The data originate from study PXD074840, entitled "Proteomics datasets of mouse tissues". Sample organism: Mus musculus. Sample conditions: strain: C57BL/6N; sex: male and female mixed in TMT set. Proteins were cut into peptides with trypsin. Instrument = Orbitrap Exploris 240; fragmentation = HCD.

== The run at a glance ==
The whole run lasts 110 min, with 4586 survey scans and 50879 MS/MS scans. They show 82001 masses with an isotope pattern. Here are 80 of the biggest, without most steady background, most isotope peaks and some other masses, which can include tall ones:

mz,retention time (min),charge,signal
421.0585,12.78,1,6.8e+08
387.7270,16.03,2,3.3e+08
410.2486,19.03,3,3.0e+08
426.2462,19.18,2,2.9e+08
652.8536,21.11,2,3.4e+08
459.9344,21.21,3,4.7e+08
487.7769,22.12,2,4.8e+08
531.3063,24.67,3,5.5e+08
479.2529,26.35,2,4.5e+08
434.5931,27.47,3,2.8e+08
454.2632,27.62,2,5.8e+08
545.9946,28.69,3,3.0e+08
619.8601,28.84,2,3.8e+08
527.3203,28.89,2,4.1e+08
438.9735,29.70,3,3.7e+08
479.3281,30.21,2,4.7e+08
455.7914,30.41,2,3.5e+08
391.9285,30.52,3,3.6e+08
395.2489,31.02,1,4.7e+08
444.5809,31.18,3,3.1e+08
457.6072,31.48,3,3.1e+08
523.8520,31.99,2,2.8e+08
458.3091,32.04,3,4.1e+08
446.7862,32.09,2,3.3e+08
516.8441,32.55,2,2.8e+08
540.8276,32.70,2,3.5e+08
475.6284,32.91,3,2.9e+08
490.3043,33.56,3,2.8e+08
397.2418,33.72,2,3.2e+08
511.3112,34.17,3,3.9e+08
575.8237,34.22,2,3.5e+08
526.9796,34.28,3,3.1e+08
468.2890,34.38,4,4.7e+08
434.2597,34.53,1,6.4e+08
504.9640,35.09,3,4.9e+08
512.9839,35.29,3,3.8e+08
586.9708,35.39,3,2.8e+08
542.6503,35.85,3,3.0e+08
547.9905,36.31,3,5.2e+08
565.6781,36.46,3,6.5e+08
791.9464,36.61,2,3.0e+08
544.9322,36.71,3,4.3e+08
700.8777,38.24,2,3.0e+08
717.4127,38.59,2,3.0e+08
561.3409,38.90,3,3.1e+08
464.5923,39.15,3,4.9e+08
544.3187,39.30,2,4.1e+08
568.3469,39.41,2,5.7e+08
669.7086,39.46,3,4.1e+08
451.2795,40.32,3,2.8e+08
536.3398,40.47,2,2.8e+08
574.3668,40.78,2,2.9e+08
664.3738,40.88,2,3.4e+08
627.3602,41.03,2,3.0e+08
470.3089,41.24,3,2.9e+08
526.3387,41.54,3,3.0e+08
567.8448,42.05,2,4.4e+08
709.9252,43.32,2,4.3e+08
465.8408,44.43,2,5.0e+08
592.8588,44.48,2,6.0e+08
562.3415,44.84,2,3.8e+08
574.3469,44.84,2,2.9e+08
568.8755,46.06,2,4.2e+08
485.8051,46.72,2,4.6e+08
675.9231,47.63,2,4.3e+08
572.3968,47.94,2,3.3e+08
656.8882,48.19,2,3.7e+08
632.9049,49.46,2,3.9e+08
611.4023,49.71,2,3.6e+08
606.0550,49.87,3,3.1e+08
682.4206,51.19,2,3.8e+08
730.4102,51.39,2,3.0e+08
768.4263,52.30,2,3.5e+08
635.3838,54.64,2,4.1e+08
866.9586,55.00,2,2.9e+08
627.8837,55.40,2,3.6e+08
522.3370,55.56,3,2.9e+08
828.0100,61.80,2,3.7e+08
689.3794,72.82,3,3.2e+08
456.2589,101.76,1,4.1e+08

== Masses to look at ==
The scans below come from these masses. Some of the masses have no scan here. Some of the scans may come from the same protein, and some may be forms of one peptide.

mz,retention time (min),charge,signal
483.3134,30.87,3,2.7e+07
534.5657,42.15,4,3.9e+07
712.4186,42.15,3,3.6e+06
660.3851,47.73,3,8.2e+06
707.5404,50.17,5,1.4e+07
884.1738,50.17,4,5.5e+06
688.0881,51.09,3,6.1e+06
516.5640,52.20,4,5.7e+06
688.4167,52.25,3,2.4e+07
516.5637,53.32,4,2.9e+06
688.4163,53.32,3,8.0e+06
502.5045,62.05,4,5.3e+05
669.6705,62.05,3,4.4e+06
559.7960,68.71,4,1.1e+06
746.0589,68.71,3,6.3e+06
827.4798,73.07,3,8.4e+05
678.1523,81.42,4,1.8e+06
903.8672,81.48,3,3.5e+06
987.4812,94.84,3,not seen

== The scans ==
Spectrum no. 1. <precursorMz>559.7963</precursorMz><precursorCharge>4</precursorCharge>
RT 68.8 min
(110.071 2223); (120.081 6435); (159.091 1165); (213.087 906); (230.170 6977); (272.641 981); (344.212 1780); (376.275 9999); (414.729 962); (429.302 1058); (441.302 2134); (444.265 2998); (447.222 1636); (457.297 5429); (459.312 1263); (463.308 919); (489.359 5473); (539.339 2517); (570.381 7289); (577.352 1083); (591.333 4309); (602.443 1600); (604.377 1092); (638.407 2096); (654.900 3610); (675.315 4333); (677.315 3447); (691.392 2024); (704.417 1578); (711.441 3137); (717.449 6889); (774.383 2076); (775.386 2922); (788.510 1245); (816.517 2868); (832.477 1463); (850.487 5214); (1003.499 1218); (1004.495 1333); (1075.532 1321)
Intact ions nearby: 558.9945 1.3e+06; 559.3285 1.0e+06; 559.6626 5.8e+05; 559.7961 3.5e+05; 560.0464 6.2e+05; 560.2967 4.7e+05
Ion assignments:
imm H 110.071
imm F 120.081
intact tag 230.170
y(1) 376.275
y(5) 2+ 414.729
b(2) 444.265
y(2) 463.308
y(3) 577.352
b(3) 591.333
y(4) 691.392
b(4) 704.417
b(5) 832.477
Interpretation: (tmt)-VDFLQLMMNSHNNSK(tmt) (prob. 70%); (tmt)-VDFLQLMM(ox)NAHNNSK(tmt) (prob. 30%)
Probably co-isolated: (tmt)-NILFVITK(tmt)PDVYK(tmt), charge 4, m/z 560.10; its peaks: b(2) 457.297, y(2) 539.339, b(3) 570.381, y(3) 638.407, b(4) 717.449, b(5) 816.517, y(5) 850.487

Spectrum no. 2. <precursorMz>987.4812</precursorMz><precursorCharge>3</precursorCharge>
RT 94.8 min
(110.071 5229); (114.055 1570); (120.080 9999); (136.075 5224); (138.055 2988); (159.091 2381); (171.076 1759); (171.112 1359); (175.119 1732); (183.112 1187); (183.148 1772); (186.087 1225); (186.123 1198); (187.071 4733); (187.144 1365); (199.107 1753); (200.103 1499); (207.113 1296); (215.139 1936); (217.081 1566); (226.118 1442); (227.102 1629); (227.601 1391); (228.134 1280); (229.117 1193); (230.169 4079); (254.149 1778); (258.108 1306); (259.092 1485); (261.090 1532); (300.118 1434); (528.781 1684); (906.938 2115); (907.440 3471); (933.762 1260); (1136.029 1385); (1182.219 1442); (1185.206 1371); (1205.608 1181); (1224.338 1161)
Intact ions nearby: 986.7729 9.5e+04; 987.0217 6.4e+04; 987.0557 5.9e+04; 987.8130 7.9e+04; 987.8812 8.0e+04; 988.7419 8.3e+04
Ion assignments:
imm Y 136.075
y(1) 175.119
y(3)-H2O 2+ 186.123
intact tag 230.169
b(9) 1205.608
Interpretation: (tmt)-APPTYDTVMEMEYLDMVLNETLR (prob. 60%); something else (prob. 40%)

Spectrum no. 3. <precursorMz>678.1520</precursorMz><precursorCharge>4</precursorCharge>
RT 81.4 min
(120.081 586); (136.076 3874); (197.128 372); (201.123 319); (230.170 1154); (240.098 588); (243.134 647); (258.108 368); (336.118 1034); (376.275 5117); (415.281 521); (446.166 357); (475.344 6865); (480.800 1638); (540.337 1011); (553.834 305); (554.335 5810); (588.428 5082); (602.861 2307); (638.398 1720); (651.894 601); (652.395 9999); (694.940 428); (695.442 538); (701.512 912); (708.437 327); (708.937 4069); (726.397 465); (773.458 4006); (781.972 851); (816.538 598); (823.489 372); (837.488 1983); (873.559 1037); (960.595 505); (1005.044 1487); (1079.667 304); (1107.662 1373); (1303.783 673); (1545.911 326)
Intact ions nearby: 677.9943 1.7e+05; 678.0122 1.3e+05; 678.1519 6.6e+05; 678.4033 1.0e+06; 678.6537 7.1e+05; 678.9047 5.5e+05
Ion assignments:
imm F 120.081
imm Y 136.076
int. PV 197.128
intact tag 230.170
int. EQ-H2O 240.098
int. IE 243.134
int. EQ 258.108
int. YGD 336.118
y(1) 376.275
b(3) 2+ 415.281
y(2) 475.344
b(4) 2+ 480.800
b(5) 2+ 554.335
y(3) 588.428
b(6) 2+ 602.861
b(7) 2+ 652.395
y(4) 701.512
b(8) 2+ 708.937
b(9) 2+ 773.458
y(5) 816.538
b(10) 2+ 837.488
y(6) 873.559
b(4) 960.595
b(13) 2+ 1005.044
a(5) 1079.667
b(5) 1107.662
b(7) 1303.783
b(9) 1545.911
Interpretation: (tmt)-LK(tmt)EMFPVIEQYGDILVK(tmt) (prob. 99%)

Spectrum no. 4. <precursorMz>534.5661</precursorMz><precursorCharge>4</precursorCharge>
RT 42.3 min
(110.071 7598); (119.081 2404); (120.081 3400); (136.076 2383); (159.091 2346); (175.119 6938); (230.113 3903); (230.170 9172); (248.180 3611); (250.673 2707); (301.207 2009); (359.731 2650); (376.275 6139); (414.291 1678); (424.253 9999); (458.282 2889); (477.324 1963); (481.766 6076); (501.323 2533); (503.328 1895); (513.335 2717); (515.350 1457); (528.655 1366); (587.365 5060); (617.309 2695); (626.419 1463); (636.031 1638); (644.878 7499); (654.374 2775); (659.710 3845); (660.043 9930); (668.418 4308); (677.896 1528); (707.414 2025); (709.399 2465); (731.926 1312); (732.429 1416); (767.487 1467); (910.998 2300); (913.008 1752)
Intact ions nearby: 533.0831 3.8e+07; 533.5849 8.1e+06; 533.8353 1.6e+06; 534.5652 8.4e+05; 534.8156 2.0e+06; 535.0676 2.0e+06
Ion assignments:
imm W 159.091
y(1) 175.119
intact tag 230.170
b(1) 301.207
y(3) 2+ 359.731
b(2) 414.291
y(4) 2+ 424.253
y(5) 2+ 481.766
b(3) 501.323
y(2)-NH3 515.350
b(7) 2+ 587.365
b(8) 2+ 644.878
b(9) 2+ 709.399
Interpretation: (tmt)-AISISK(tmt)DDEWK(tmt)R (prob. 99%)

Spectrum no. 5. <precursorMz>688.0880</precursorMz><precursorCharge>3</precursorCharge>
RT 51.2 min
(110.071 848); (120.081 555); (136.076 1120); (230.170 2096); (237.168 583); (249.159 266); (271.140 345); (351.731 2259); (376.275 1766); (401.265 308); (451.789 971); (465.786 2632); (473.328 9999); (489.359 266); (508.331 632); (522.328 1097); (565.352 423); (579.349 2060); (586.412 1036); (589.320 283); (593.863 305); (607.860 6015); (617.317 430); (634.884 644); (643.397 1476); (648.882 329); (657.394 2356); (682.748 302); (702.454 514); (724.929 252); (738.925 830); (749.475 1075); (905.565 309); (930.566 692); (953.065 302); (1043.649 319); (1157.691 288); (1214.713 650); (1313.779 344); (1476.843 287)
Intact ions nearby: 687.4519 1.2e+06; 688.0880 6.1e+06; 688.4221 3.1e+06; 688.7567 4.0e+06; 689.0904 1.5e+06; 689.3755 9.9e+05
Ion assignments:
imm Y 136.076
intact tag 230.170
y(2) 2+ 237.168
int. NGV 271.140
b(2) 2+ 351.731
y(1) 376.275
b(3) 2+ 401.265
b(4) 2+ 465.786
y(2) 473.328
b(5) 2+ 522.328
b(6) 2+ 579.349
y(3) 586.412
b(7) 2+ 607.860
b(8)-NH3 2+ 648.882
b(8) 2+ 657.394
b(2) 702.454
b(9) 2+ 738.925
y(4) 749.475
y(6) 905.565
b(4) 930.566
b(5) 1043.649
b(6) 1157.691
b(7) 1214.713
b(8) 1313.779
b(9) 1476.843
Interpretation: (tmt)-K(tmt)DVELNGVYIPK(tmt) (prob. 99%)

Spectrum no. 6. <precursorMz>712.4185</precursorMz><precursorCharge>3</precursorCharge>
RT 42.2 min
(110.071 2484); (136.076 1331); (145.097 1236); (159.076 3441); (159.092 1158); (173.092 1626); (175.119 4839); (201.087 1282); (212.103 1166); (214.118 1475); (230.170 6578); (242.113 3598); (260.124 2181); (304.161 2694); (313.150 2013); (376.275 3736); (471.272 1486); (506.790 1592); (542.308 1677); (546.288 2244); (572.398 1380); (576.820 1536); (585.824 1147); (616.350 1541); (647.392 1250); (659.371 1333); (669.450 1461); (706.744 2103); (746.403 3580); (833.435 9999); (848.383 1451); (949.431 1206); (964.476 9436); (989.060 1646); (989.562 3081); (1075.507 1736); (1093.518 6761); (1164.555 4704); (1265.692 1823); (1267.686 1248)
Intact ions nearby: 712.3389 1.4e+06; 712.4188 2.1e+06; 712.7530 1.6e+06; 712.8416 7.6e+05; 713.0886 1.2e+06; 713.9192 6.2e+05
Ion assignments:
imm W 159.092
y(1) 175.119
intact tag 230.170
precursor-NH3 3+ 706.744
Interpretation: (tmt)-AISISK(tmt)DDEWK(tmt)R (prob. 60%); something else (prob. 40%)

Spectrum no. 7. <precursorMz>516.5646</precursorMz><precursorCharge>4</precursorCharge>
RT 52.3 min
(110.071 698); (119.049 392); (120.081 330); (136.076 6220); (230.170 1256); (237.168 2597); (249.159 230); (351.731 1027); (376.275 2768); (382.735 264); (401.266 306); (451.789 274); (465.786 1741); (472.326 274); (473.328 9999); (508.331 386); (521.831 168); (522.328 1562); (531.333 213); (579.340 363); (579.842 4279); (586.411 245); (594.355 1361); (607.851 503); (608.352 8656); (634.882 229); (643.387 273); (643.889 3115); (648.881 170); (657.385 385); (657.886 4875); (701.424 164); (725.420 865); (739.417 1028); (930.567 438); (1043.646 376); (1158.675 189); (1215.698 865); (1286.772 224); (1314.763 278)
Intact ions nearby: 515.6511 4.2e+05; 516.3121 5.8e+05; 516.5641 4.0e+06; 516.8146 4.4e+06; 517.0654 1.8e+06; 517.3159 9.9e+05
Relative to scan 5, the neutral mass is about 0.99 Da heavier. The peaks in common include scan 5's b(4), b(4) 2+, b(5), b(5) 2+, y(1), y(2), y(2) 2+ and y(3). Shifted by that mass, divided by the ion's charge: scan 5's b(6) to 1158.675, b(6) 2+ to 579.842, b(7) to 1215.698, b(7) 2+ to 608.352, b(8) to 1314.763.
Ion assignments:
imm Y 136.076
intact tag 230.170
y(2) 2+ 237.168
b(2) 2+ 351.731
y(1) 376.275
b(3) 2+ 401.266
b(4) 2+ 465.786
y(2) 473.328
b(5) 2+ 522.328
b(6) 2+ 579.842
y(3) 586.411
b(7) 2+ 608.352
b(8)-H2O 2+ 648.881
b(8) 2+ 657.886
b(9) 2+ 739.417
b(4) 930.567
b(5) 1043.646
b(6) 1158.675
b(7) 1215.698
a(8) 1286.772
b(8) 1314.763
Interpretation: (tmt)-K(tmt)DVELN(deam)GVYIPK(tmt) (prob. 99%)

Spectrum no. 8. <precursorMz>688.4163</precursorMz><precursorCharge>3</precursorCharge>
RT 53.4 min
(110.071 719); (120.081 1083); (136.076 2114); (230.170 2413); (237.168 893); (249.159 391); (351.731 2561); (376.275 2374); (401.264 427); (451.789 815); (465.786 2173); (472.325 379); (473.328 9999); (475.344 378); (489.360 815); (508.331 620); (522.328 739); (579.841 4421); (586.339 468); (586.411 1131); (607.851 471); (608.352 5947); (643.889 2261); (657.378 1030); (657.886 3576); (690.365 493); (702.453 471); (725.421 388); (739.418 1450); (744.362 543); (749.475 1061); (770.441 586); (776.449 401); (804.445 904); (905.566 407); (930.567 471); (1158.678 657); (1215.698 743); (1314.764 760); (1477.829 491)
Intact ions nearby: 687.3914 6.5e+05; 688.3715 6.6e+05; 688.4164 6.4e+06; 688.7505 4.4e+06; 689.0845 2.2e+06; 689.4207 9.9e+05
The same neutral mass as scan 7, in a different charge state. Shared peaks include that scan's b(7) 2+, b(8), b(8) 2+, b(9) 2+, y(1), y(2), y(2) 2+ and y(3).
Ion assignments:
imm Y 136.076
intact tag 230.170
y(2) 2+ 237.168
b(2) 2+ 351.731
y(1) 376.275
b(3) 2+ 401.264
b(4) 2+ 465.786
y(2) 473.328
b(5) 2+ 522.328
b(6) 2+ 579.841
y(3) 586.411
b(7) 2+ 608.352
b(8) 2+ 657.886
b(2) 702.453
b(9) 2+ 739.418
y(4) 749.475
y(6) 905.566
b(4) 930.567
b(6) 1158.678
b(7) 1215.698
b(8) 1314.764
b(9) 1477.829
Interpretation: (tmt)-K(tmt)DVELN(deam)GVYIPK(tmt) (prob. 99%)

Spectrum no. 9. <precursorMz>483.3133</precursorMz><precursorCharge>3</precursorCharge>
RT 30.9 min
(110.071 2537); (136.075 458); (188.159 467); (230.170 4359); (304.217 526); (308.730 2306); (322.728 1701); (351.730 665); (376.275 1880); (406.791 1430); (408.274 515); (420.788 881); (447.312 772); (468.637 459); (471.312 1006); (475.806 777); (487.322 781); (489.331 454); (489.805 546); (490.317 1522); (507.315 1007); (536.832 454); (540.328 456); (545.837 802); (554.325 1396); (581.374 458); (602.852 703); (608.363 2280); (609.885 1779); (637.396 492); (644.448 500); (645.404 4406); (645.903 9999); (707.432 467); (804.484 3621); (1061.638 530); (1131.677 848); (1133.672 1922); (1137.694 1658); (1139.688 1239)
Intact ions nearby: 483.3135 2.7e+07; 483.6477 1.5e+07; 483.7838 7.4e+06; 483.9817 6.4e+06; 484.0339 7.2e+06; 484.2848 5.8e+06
Ion assignments:
intact tag 230.170
b(2) 2+ 322.728
y(1) 376.275
b(4) 2+ 420.788
b(5) 2+ 471.312
y(2) 507.315
b(6) 2+ 536.832
y(6) 2+ 581.374
y(3) 608.363
b(2) 644.448
y(4) 707.432
y(5) 804.484
Interpretation: (tmt)-GK(tmt)PVTMK(tmt) (prob. 99%)

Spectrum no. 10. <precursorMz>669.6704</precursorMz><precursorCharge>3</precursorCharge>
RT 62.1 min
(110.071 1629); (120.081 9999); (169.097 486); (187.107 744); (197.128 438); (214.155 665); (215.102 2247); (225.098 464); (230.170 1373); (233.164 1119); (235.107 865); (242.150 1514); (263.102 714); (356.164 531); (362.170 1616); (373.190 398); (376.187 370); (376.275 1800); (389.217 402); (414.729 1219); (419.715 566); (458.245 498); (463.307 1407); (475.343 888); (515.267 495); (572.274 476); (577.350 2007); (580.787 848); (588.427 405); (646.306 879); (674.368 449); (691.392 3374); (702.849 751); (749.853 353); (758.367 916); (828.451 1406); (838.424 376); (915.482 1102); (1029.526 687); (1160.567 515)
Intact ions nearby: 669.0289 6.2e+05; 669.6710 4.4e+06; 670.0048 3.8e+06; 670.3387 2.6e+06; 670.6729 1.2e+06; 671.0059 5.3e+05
Ion assignments:
imm H 110.071
imm F 120.081
a(2) 187.107
int. LQ-CO 214.155
b(2) 215.102
int. SH 225.098
intact tag 230.170
int. DF-CO 235.107
int. LQ 242.150
int. DF 263.102
b(3) 362.170
int. QLM 373.190
int. DFL 376.187
y(1) 376.275
int. FLQ 389.217
y(5) 2+ 414.729
y(6) 2+ 458.245
y(2) 463.307
y(7) 2+ 515.267
y(8)-NH3 2+ 572.274
y(3) 577.350
y(8) 2+ 580.787
y(9) 2+ 646.306
y(4)-NH3 674.368
y(4) 691.392
y(10) 2+ 702.849
y(11)-NH3 2+ 758.367
y(5) 828.451
y(6) 915.482
y(7) 1029.526
y(8) 1160.567
Interpretation: VDFLQLMMNSHNNSK(tmt) (prob. 99%)

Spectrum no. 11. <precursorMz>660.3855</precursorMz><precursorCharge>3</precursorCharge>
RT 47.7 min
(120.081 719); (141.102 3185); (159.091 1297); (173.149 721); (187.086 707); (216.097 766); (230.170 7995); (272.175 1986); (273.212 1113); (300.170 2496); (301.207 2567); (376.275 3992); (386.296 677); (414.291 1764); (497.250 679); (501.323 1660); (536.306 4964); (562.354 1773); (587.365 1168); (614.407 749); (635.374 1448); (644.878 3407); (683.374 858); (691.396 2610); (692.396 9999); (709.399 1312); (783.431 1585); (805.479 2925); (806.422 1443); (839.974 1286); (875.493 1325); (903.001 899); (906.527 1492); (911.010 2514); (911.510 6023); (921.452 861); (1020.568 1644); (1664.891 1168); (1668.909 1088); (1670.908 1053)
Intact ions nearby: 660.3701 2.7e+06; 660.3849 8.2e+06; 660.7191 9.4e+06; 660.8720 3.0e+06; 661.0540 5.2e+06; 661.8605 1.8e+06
Compared with scan 4, the neutral mass is about 156.10 Da lighter. Recurring here: scan 4's b(1), b(2), b(3), b(7) 2+, b(8) 2+ and b(9) 2+.
Ion assignments:
imm W 159.091
intact tag 230.170
a(1) 273.212
b(1) 301.207
y(1) 376.275
a(2) 386.296
b(2) 414.291
b(3) 501.323
y(2) 562.354
b(7) 2+ 587.365
b(4) 614.407
b(8) 2+ 644.878
y(7) 2+ 683.374
y(3) 691.396
b(9) 2+ 709.399
y(9) 2+ 783.431
y(4) 806.422
y(10) 2+ 839.974
y(5) 921.452
Interpretation: (tmt)-AISISK(tmt)DDEWK(tmt) (prob. 99%)

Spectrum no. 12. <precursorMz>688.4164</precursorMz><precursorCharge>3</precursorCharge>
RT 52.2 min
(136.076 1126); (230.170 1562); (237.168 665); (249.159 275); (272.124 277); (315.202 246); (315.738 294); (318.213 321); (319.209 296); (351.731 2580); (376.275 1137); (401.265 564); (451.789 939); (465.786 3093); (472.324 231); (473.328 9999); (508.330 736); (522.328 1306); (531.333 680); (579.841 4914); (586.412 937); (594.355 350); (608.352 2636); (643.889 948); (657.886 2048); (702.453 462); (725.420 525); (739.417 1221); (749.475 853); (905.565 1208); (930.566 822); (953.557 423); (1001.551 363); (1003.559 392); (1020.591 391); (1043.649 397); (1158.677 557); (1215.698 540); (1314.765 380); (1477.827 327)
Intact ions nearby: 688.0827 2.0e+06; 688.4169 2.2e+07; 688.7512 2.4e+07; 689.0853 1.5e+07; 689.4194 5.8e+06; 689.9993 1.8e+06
The same precursor as scan 8. Shared peaks include that scan's b(9), b(9) 2+, y(1), y(2), y(2) 2+, y(3), y(4) and y(6).
Ion assignments:
imm Y 136.076
intact tag 230.170
y(2) 2+ 237.168
int. N(deam)GV 272.124
b(2) 2+ 351.731
y(1) 376.275
b(3) 2+ 401.265
b(4) 2+ 465.786
y(2) 473.328
b(5) 2+ 522.328
b(6) 2+ 579.841
y(3) 586.412
b(7) 2+ 608.352
b(8) 2+ 657.886
b(2) 702.453
b(9) 2+ 739.417
y(4) 749.475
y(6) 905.565
b(4) 930.566
y(7)-NH3 1003.559
y(7) 1020.591
b(5) 1043.649
b(6) 1158.677
b(7) 1215.698
b(8) 1314.765
b(9) 1477.827
Interpretation: (tmt)-K(tmt)DVELN(deam)GVYIPK(tmt) (prob. 99%)

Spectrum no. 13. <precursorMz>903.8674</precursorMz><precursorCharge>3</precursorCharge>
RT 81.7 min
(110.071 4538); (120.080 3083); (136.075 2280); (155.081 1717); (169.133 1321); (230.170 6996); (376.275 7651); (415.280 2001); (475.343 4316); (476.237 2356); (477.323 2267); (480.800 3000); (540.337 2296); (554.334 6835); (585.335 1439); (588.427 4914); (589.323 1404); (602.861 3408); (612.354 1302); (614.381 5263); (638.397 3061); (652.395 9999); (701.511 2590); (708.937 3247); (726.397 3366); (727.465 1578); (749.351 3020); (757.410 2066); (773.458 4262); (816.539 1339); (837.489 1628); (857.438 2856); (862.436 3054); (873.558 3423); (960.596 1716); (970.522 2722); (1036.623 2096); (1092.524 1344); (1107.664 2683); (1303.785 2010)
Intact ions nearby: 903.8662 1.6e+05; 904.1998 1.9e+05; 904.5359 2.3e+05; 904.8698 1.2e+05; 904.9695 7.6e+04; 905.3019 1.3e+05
The same neutral mass as scan 3, at another charge and at about the same time. Recurring here: that scan's b(9) 2+, b(10) 2+, y(1), y(2), y(3), y(4), y(5) and y(6).
Ion assignments:
imm F 120.080
imm Y 136.075
intact tag 230.170
y(1) 376.275
b(3) 2+ 415.280
y(2) 475.343
b(4) 2+ 480.800
b(5) 2+ 554.334
y(3) 588.427
b(6) 2+ 602.861
b(7) 2+ 652.395
y(4) 701.511
b(8) 2+ 708.937
b(9) 2+ 773.458
y(5) 816.539
b(10) 2+ 837.489
y(6) 873.558
b(4) 960.596
y(7) 1036.623
b(5) 1107.664
b(7) 1303.785
Interpretation: (tmt)-LK(tmt)EMFPVIEQYGDILVK(tmt) (prob. 99%)
Probably co-isolated: (tmt)-DGPLNMILDDGGDLTNLIHTK(tmt), charge 3, m/z 904.15; its peaks: y(2) 477.323, b(4) 612.354, y(3) 614.381, b(5) 726.397, y(4) 727.465, b(6) 857.438, b(7) 970.522

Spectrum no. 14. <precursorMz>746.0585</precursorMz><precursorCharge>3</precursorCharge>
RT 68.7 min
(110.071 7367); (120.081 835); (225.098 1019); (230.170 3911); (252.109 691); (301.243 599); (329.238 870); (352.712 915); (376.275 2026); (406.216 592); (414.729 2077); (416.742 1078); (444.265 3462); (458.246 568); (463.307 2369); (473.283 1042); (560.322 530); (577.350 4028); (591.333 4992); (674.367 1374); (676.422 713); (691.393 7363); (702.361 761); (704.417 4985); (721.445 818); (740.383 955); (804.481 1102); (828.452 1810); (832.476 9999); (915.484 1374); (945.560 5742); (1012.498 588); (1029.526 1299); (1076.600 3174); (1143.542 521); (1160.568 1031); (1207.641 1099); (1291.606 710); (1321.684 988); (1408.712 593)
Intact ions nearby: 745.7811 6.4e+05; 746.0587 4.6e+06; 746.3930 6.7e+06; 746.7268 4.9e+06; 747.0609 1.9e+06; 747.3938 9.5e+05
Against scan 10, the neutral mass is about 229.16 Da heavier. Recurring here: that scan's y(3), y(4), y(5), y(5) 2+, y(6), y(6) 2+, y(7) and y(8). Moved by the same mass: scan 10's b(2) to 444.265, b(3) to 591.333.
Ion assignments:
imm H 110.071
imm F 120.081
int. SH 225.098
intact tag 230.170
int. HN 252.109
a(1) 301.243
b(1) 329.238
y(1) 376.275
y(5)-NH3 2+ 406.216
y(5) 2+ 414.729
b(2) 444.265
y(6) 2+ 458.246
y(2) 463.307
y(3)-NH3 560.322
y(3) 577.350
b(3) 591.333
y(4)-NH3 674.367
a(4) 676.422
y(4) 691.393
b(4) 704.417
precursor-NH3 3+ 740.383
a(5) 804.481
y(5) 828.452
b(5) 832.476
y(6) 915.484
b(6) 945.560
y(7)-NH3 1012.498
y(7) 1029.526
b(7) 1076.600
y(8)-NH3 1143.542
y(8) 1160.568
b(8) 1207.641
y(9) 1291.606
b(9) 1321.684
b(10) 1408.712
Interpretation: (tmt)-VDFLQLMMNSHNNSK(tmt) (prob. 99%)

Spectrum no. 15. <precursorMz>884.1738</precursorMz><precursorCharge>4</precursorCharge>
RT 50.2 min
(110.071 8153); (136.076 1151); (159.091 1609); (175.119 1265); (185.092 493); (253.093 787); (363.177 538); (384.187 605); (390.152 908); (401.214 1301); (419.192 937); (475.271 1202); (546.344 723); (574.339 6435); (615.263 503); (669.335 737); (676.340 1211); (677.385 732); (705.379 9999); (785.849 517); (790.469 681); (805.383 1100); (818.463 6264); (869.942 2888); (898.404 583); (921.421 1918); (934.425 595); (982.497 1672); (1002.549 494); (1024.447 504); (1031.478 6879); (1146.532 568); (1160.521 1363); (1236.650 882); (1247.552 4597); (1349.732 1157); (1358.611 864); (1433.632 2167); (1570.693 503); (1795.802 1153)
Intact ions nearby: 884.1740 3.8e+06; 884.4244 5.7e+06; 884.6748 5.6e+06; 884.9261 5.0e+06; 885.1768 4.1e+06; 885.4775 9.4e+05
Ion assignments:
imm H 110.071
imm Y 136.076
imm W 159.091
y(1) 175.119
int. PS 185.092
int. HD 253.093
int. PQH 363.177
y(3)-NH3 384.187
int. HHD 390.152
y(3) 401.214
int. STVM 419.192
b(3) 475.271
a(4) 546.344
b(4) 574.339
int. PSYALH 669.335
y(5) 676.340
a(5) 677.385
b(5) 705.379
y(12) 2+ 785.849
a(6) 790.469
y(6) 805.383
b(6) 818.463
b(14) 2+ 869.942
y(14) 2+ 898.404
y(7) 934.425
b(16) 2+ 982.497
b(8) 1002.549
y(16) 2+ 1024.447
y(8) 1031.478
y(9) 1160.521
b(10) 1236.650
y(10) 1247.552
b(11) 1349.732
y(22) 2+ 1358.611
y(11) 1433.632
y(12) 1570.693
y(14) 1795.802
Interpretation: (tmt)-GSTVMIPSYALHHDPQHWSEPEEFQPER (prob. 99%)

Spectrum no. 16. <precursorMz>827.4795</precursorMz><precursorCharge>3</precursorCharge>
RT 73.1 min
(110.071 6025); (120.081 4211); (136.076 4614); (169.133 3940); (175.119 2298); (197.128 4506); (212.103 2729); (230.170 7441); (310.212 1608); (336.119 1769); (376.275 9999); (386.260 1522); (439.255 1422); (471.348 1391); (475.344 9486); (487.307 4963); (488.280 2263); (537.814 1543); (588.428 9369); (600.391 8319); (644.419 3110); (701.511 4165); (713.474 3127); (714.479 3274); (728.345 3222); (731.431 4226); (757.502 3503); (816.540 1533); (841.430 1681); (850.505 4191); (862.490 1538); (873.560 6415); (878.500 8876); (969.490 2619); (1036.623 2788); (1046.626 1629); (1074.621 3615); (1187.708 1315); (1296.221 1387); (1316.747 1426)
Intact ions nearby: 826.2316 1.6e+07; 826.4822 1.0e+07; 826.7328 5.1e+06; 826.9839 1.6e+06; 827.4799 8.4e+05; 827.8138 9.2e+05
Compared with scan 3, this peptide measures about 229.16 Da lighter. Recurring here: scan 3's y(1), y(2), y(3), y(4), y(5) and y(6). Moved by the same mass, divided by the ion's charge: scan 3's b(4) to 731.431, b(5) to 878.500, b(6) 2+ to 488.280, b(7) to 1074.621, b(7) 2+ to 537.814.
Ion assignments:
imm F 120.081
imm Y 136.076
int. PV-CO 169.133
int. PV 197.128
intact tag 230.170
int. PVI 310.212
int. YGD 336.119
y(1) 376.275
int. PVIE 439.255
b(2) 471.348
y(2) 475.344
int. K(tmt)E 487.307
b(6) 2+ 488.280
b(7) 2+ 537.814
y(3) 588.428
b(3) 600.391
y(4) 701.511
b(4) 731.431
y(5) 816.540
a(5) 850.505
y(6) 873.560
b(5) 878.500
y(7) 1036.623
a(7) 1046.626
b(7) 1074.621
b(8) 1187.708
b(9) 1316.747
Interpretation: LK(tmt)EMFPVIEQYGDILVK(tmt) (prob. 99%)

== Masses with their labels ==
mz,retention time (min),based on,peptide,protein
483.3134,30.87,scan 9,(tmt)-GK(tmt)PVTMK(tmt),Cyp3a11 (or a close relative)
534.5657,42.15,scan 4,(tmt)-AISISK(tmt)DDEWK(tmt)R,Cyp3a11
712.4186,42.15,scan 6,(tmt)-AISISK(tmt)DDEWK(tmt)R (uncertain),"Cyp3a11, if the peptide is right"
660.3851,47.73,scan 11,(tmt)-AISISK(tmt)DDEWK(tmt),Cyp3a11
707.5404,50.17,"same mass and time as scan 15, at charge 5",(tmt)-GSTVMIPSYALHHDPQHWSEPEEFQPER,Cyp3a11
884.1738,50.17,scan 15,(tmt)-GSTVMIPSYALHHDPQHWSEPEEFQPER,Cyp3a11
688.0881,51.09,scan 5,(tmt)-K(tmt)DVELNGVYIPK(tmt),Cyp3a11 (or a close relative)
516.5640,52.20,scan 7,(tmt)-K(tmt)DVELN(deam)GVYIPK(tmt),Cyp3a11 (or a close relative)
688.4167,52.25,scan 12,(tmt)-K(tmt)DVELN(deam)GVYIPK(tmt),Cyp3a11 (or a close relative)
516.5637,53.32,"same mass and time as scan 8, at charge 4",(tmt)-K(tmt)DVELN(deam)GVYIPK(tmt),Cyp3a11 (or a close relative)
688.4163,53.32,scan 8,(tmt)-K(tmt)DVELN(deam)GVYIPK(tmt),Cyp3a11 (or a close relative)
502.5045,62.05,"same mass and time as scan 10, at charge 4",VDFLQLMMNSHNNSK(tmt),Cyp3a11
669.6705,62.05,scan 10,VDFLQLMMNSHNNSK(tmt),Cyp3a11
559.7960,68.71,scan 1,(tmt)-VDFLQLMMNSHNNSK(tmt) (uncertain),"Cyp3a11, if the peptide is right"
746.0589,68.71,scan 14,(tmt)-VDFLQLMMNSHNNSK(tmt),Cyp3a11
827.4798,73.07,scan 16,LK(tmt)EMFPVIEQYGDILVK(tmt),Cyp3a11 (or a close relative)
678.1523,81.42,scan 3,(tmt)-LK(tmt)EMFPVIEQYGDILVK(tmt),Cyp3a11 (or a close relative)
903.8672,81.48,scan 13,(tmt)-LK(tmt)EMFPVIEQYGDILVK(tmt),Cyp3a11 (or a close relative)
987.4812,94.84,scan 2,(tmt)-APPTYDTVMEMEYLDMVLNETLR (uncertain),"Cyp3a11 (or a close relative), if the peptide is right"

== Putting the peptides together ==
- Scans 3, 4, 5, 7, 8, 9, 10, 11, 12, 13, 14, 15 and 16: 7 peptides of Cytochrome P450 3A11 (Cyp3a11, Q64459). These scans cover residues 117-128, 142-158, 167-173, 269-283 and 380-419 of its 504 residues. 3 of the peptides could also come from a close relative. Scans 1, 2 and 6 may belong here too.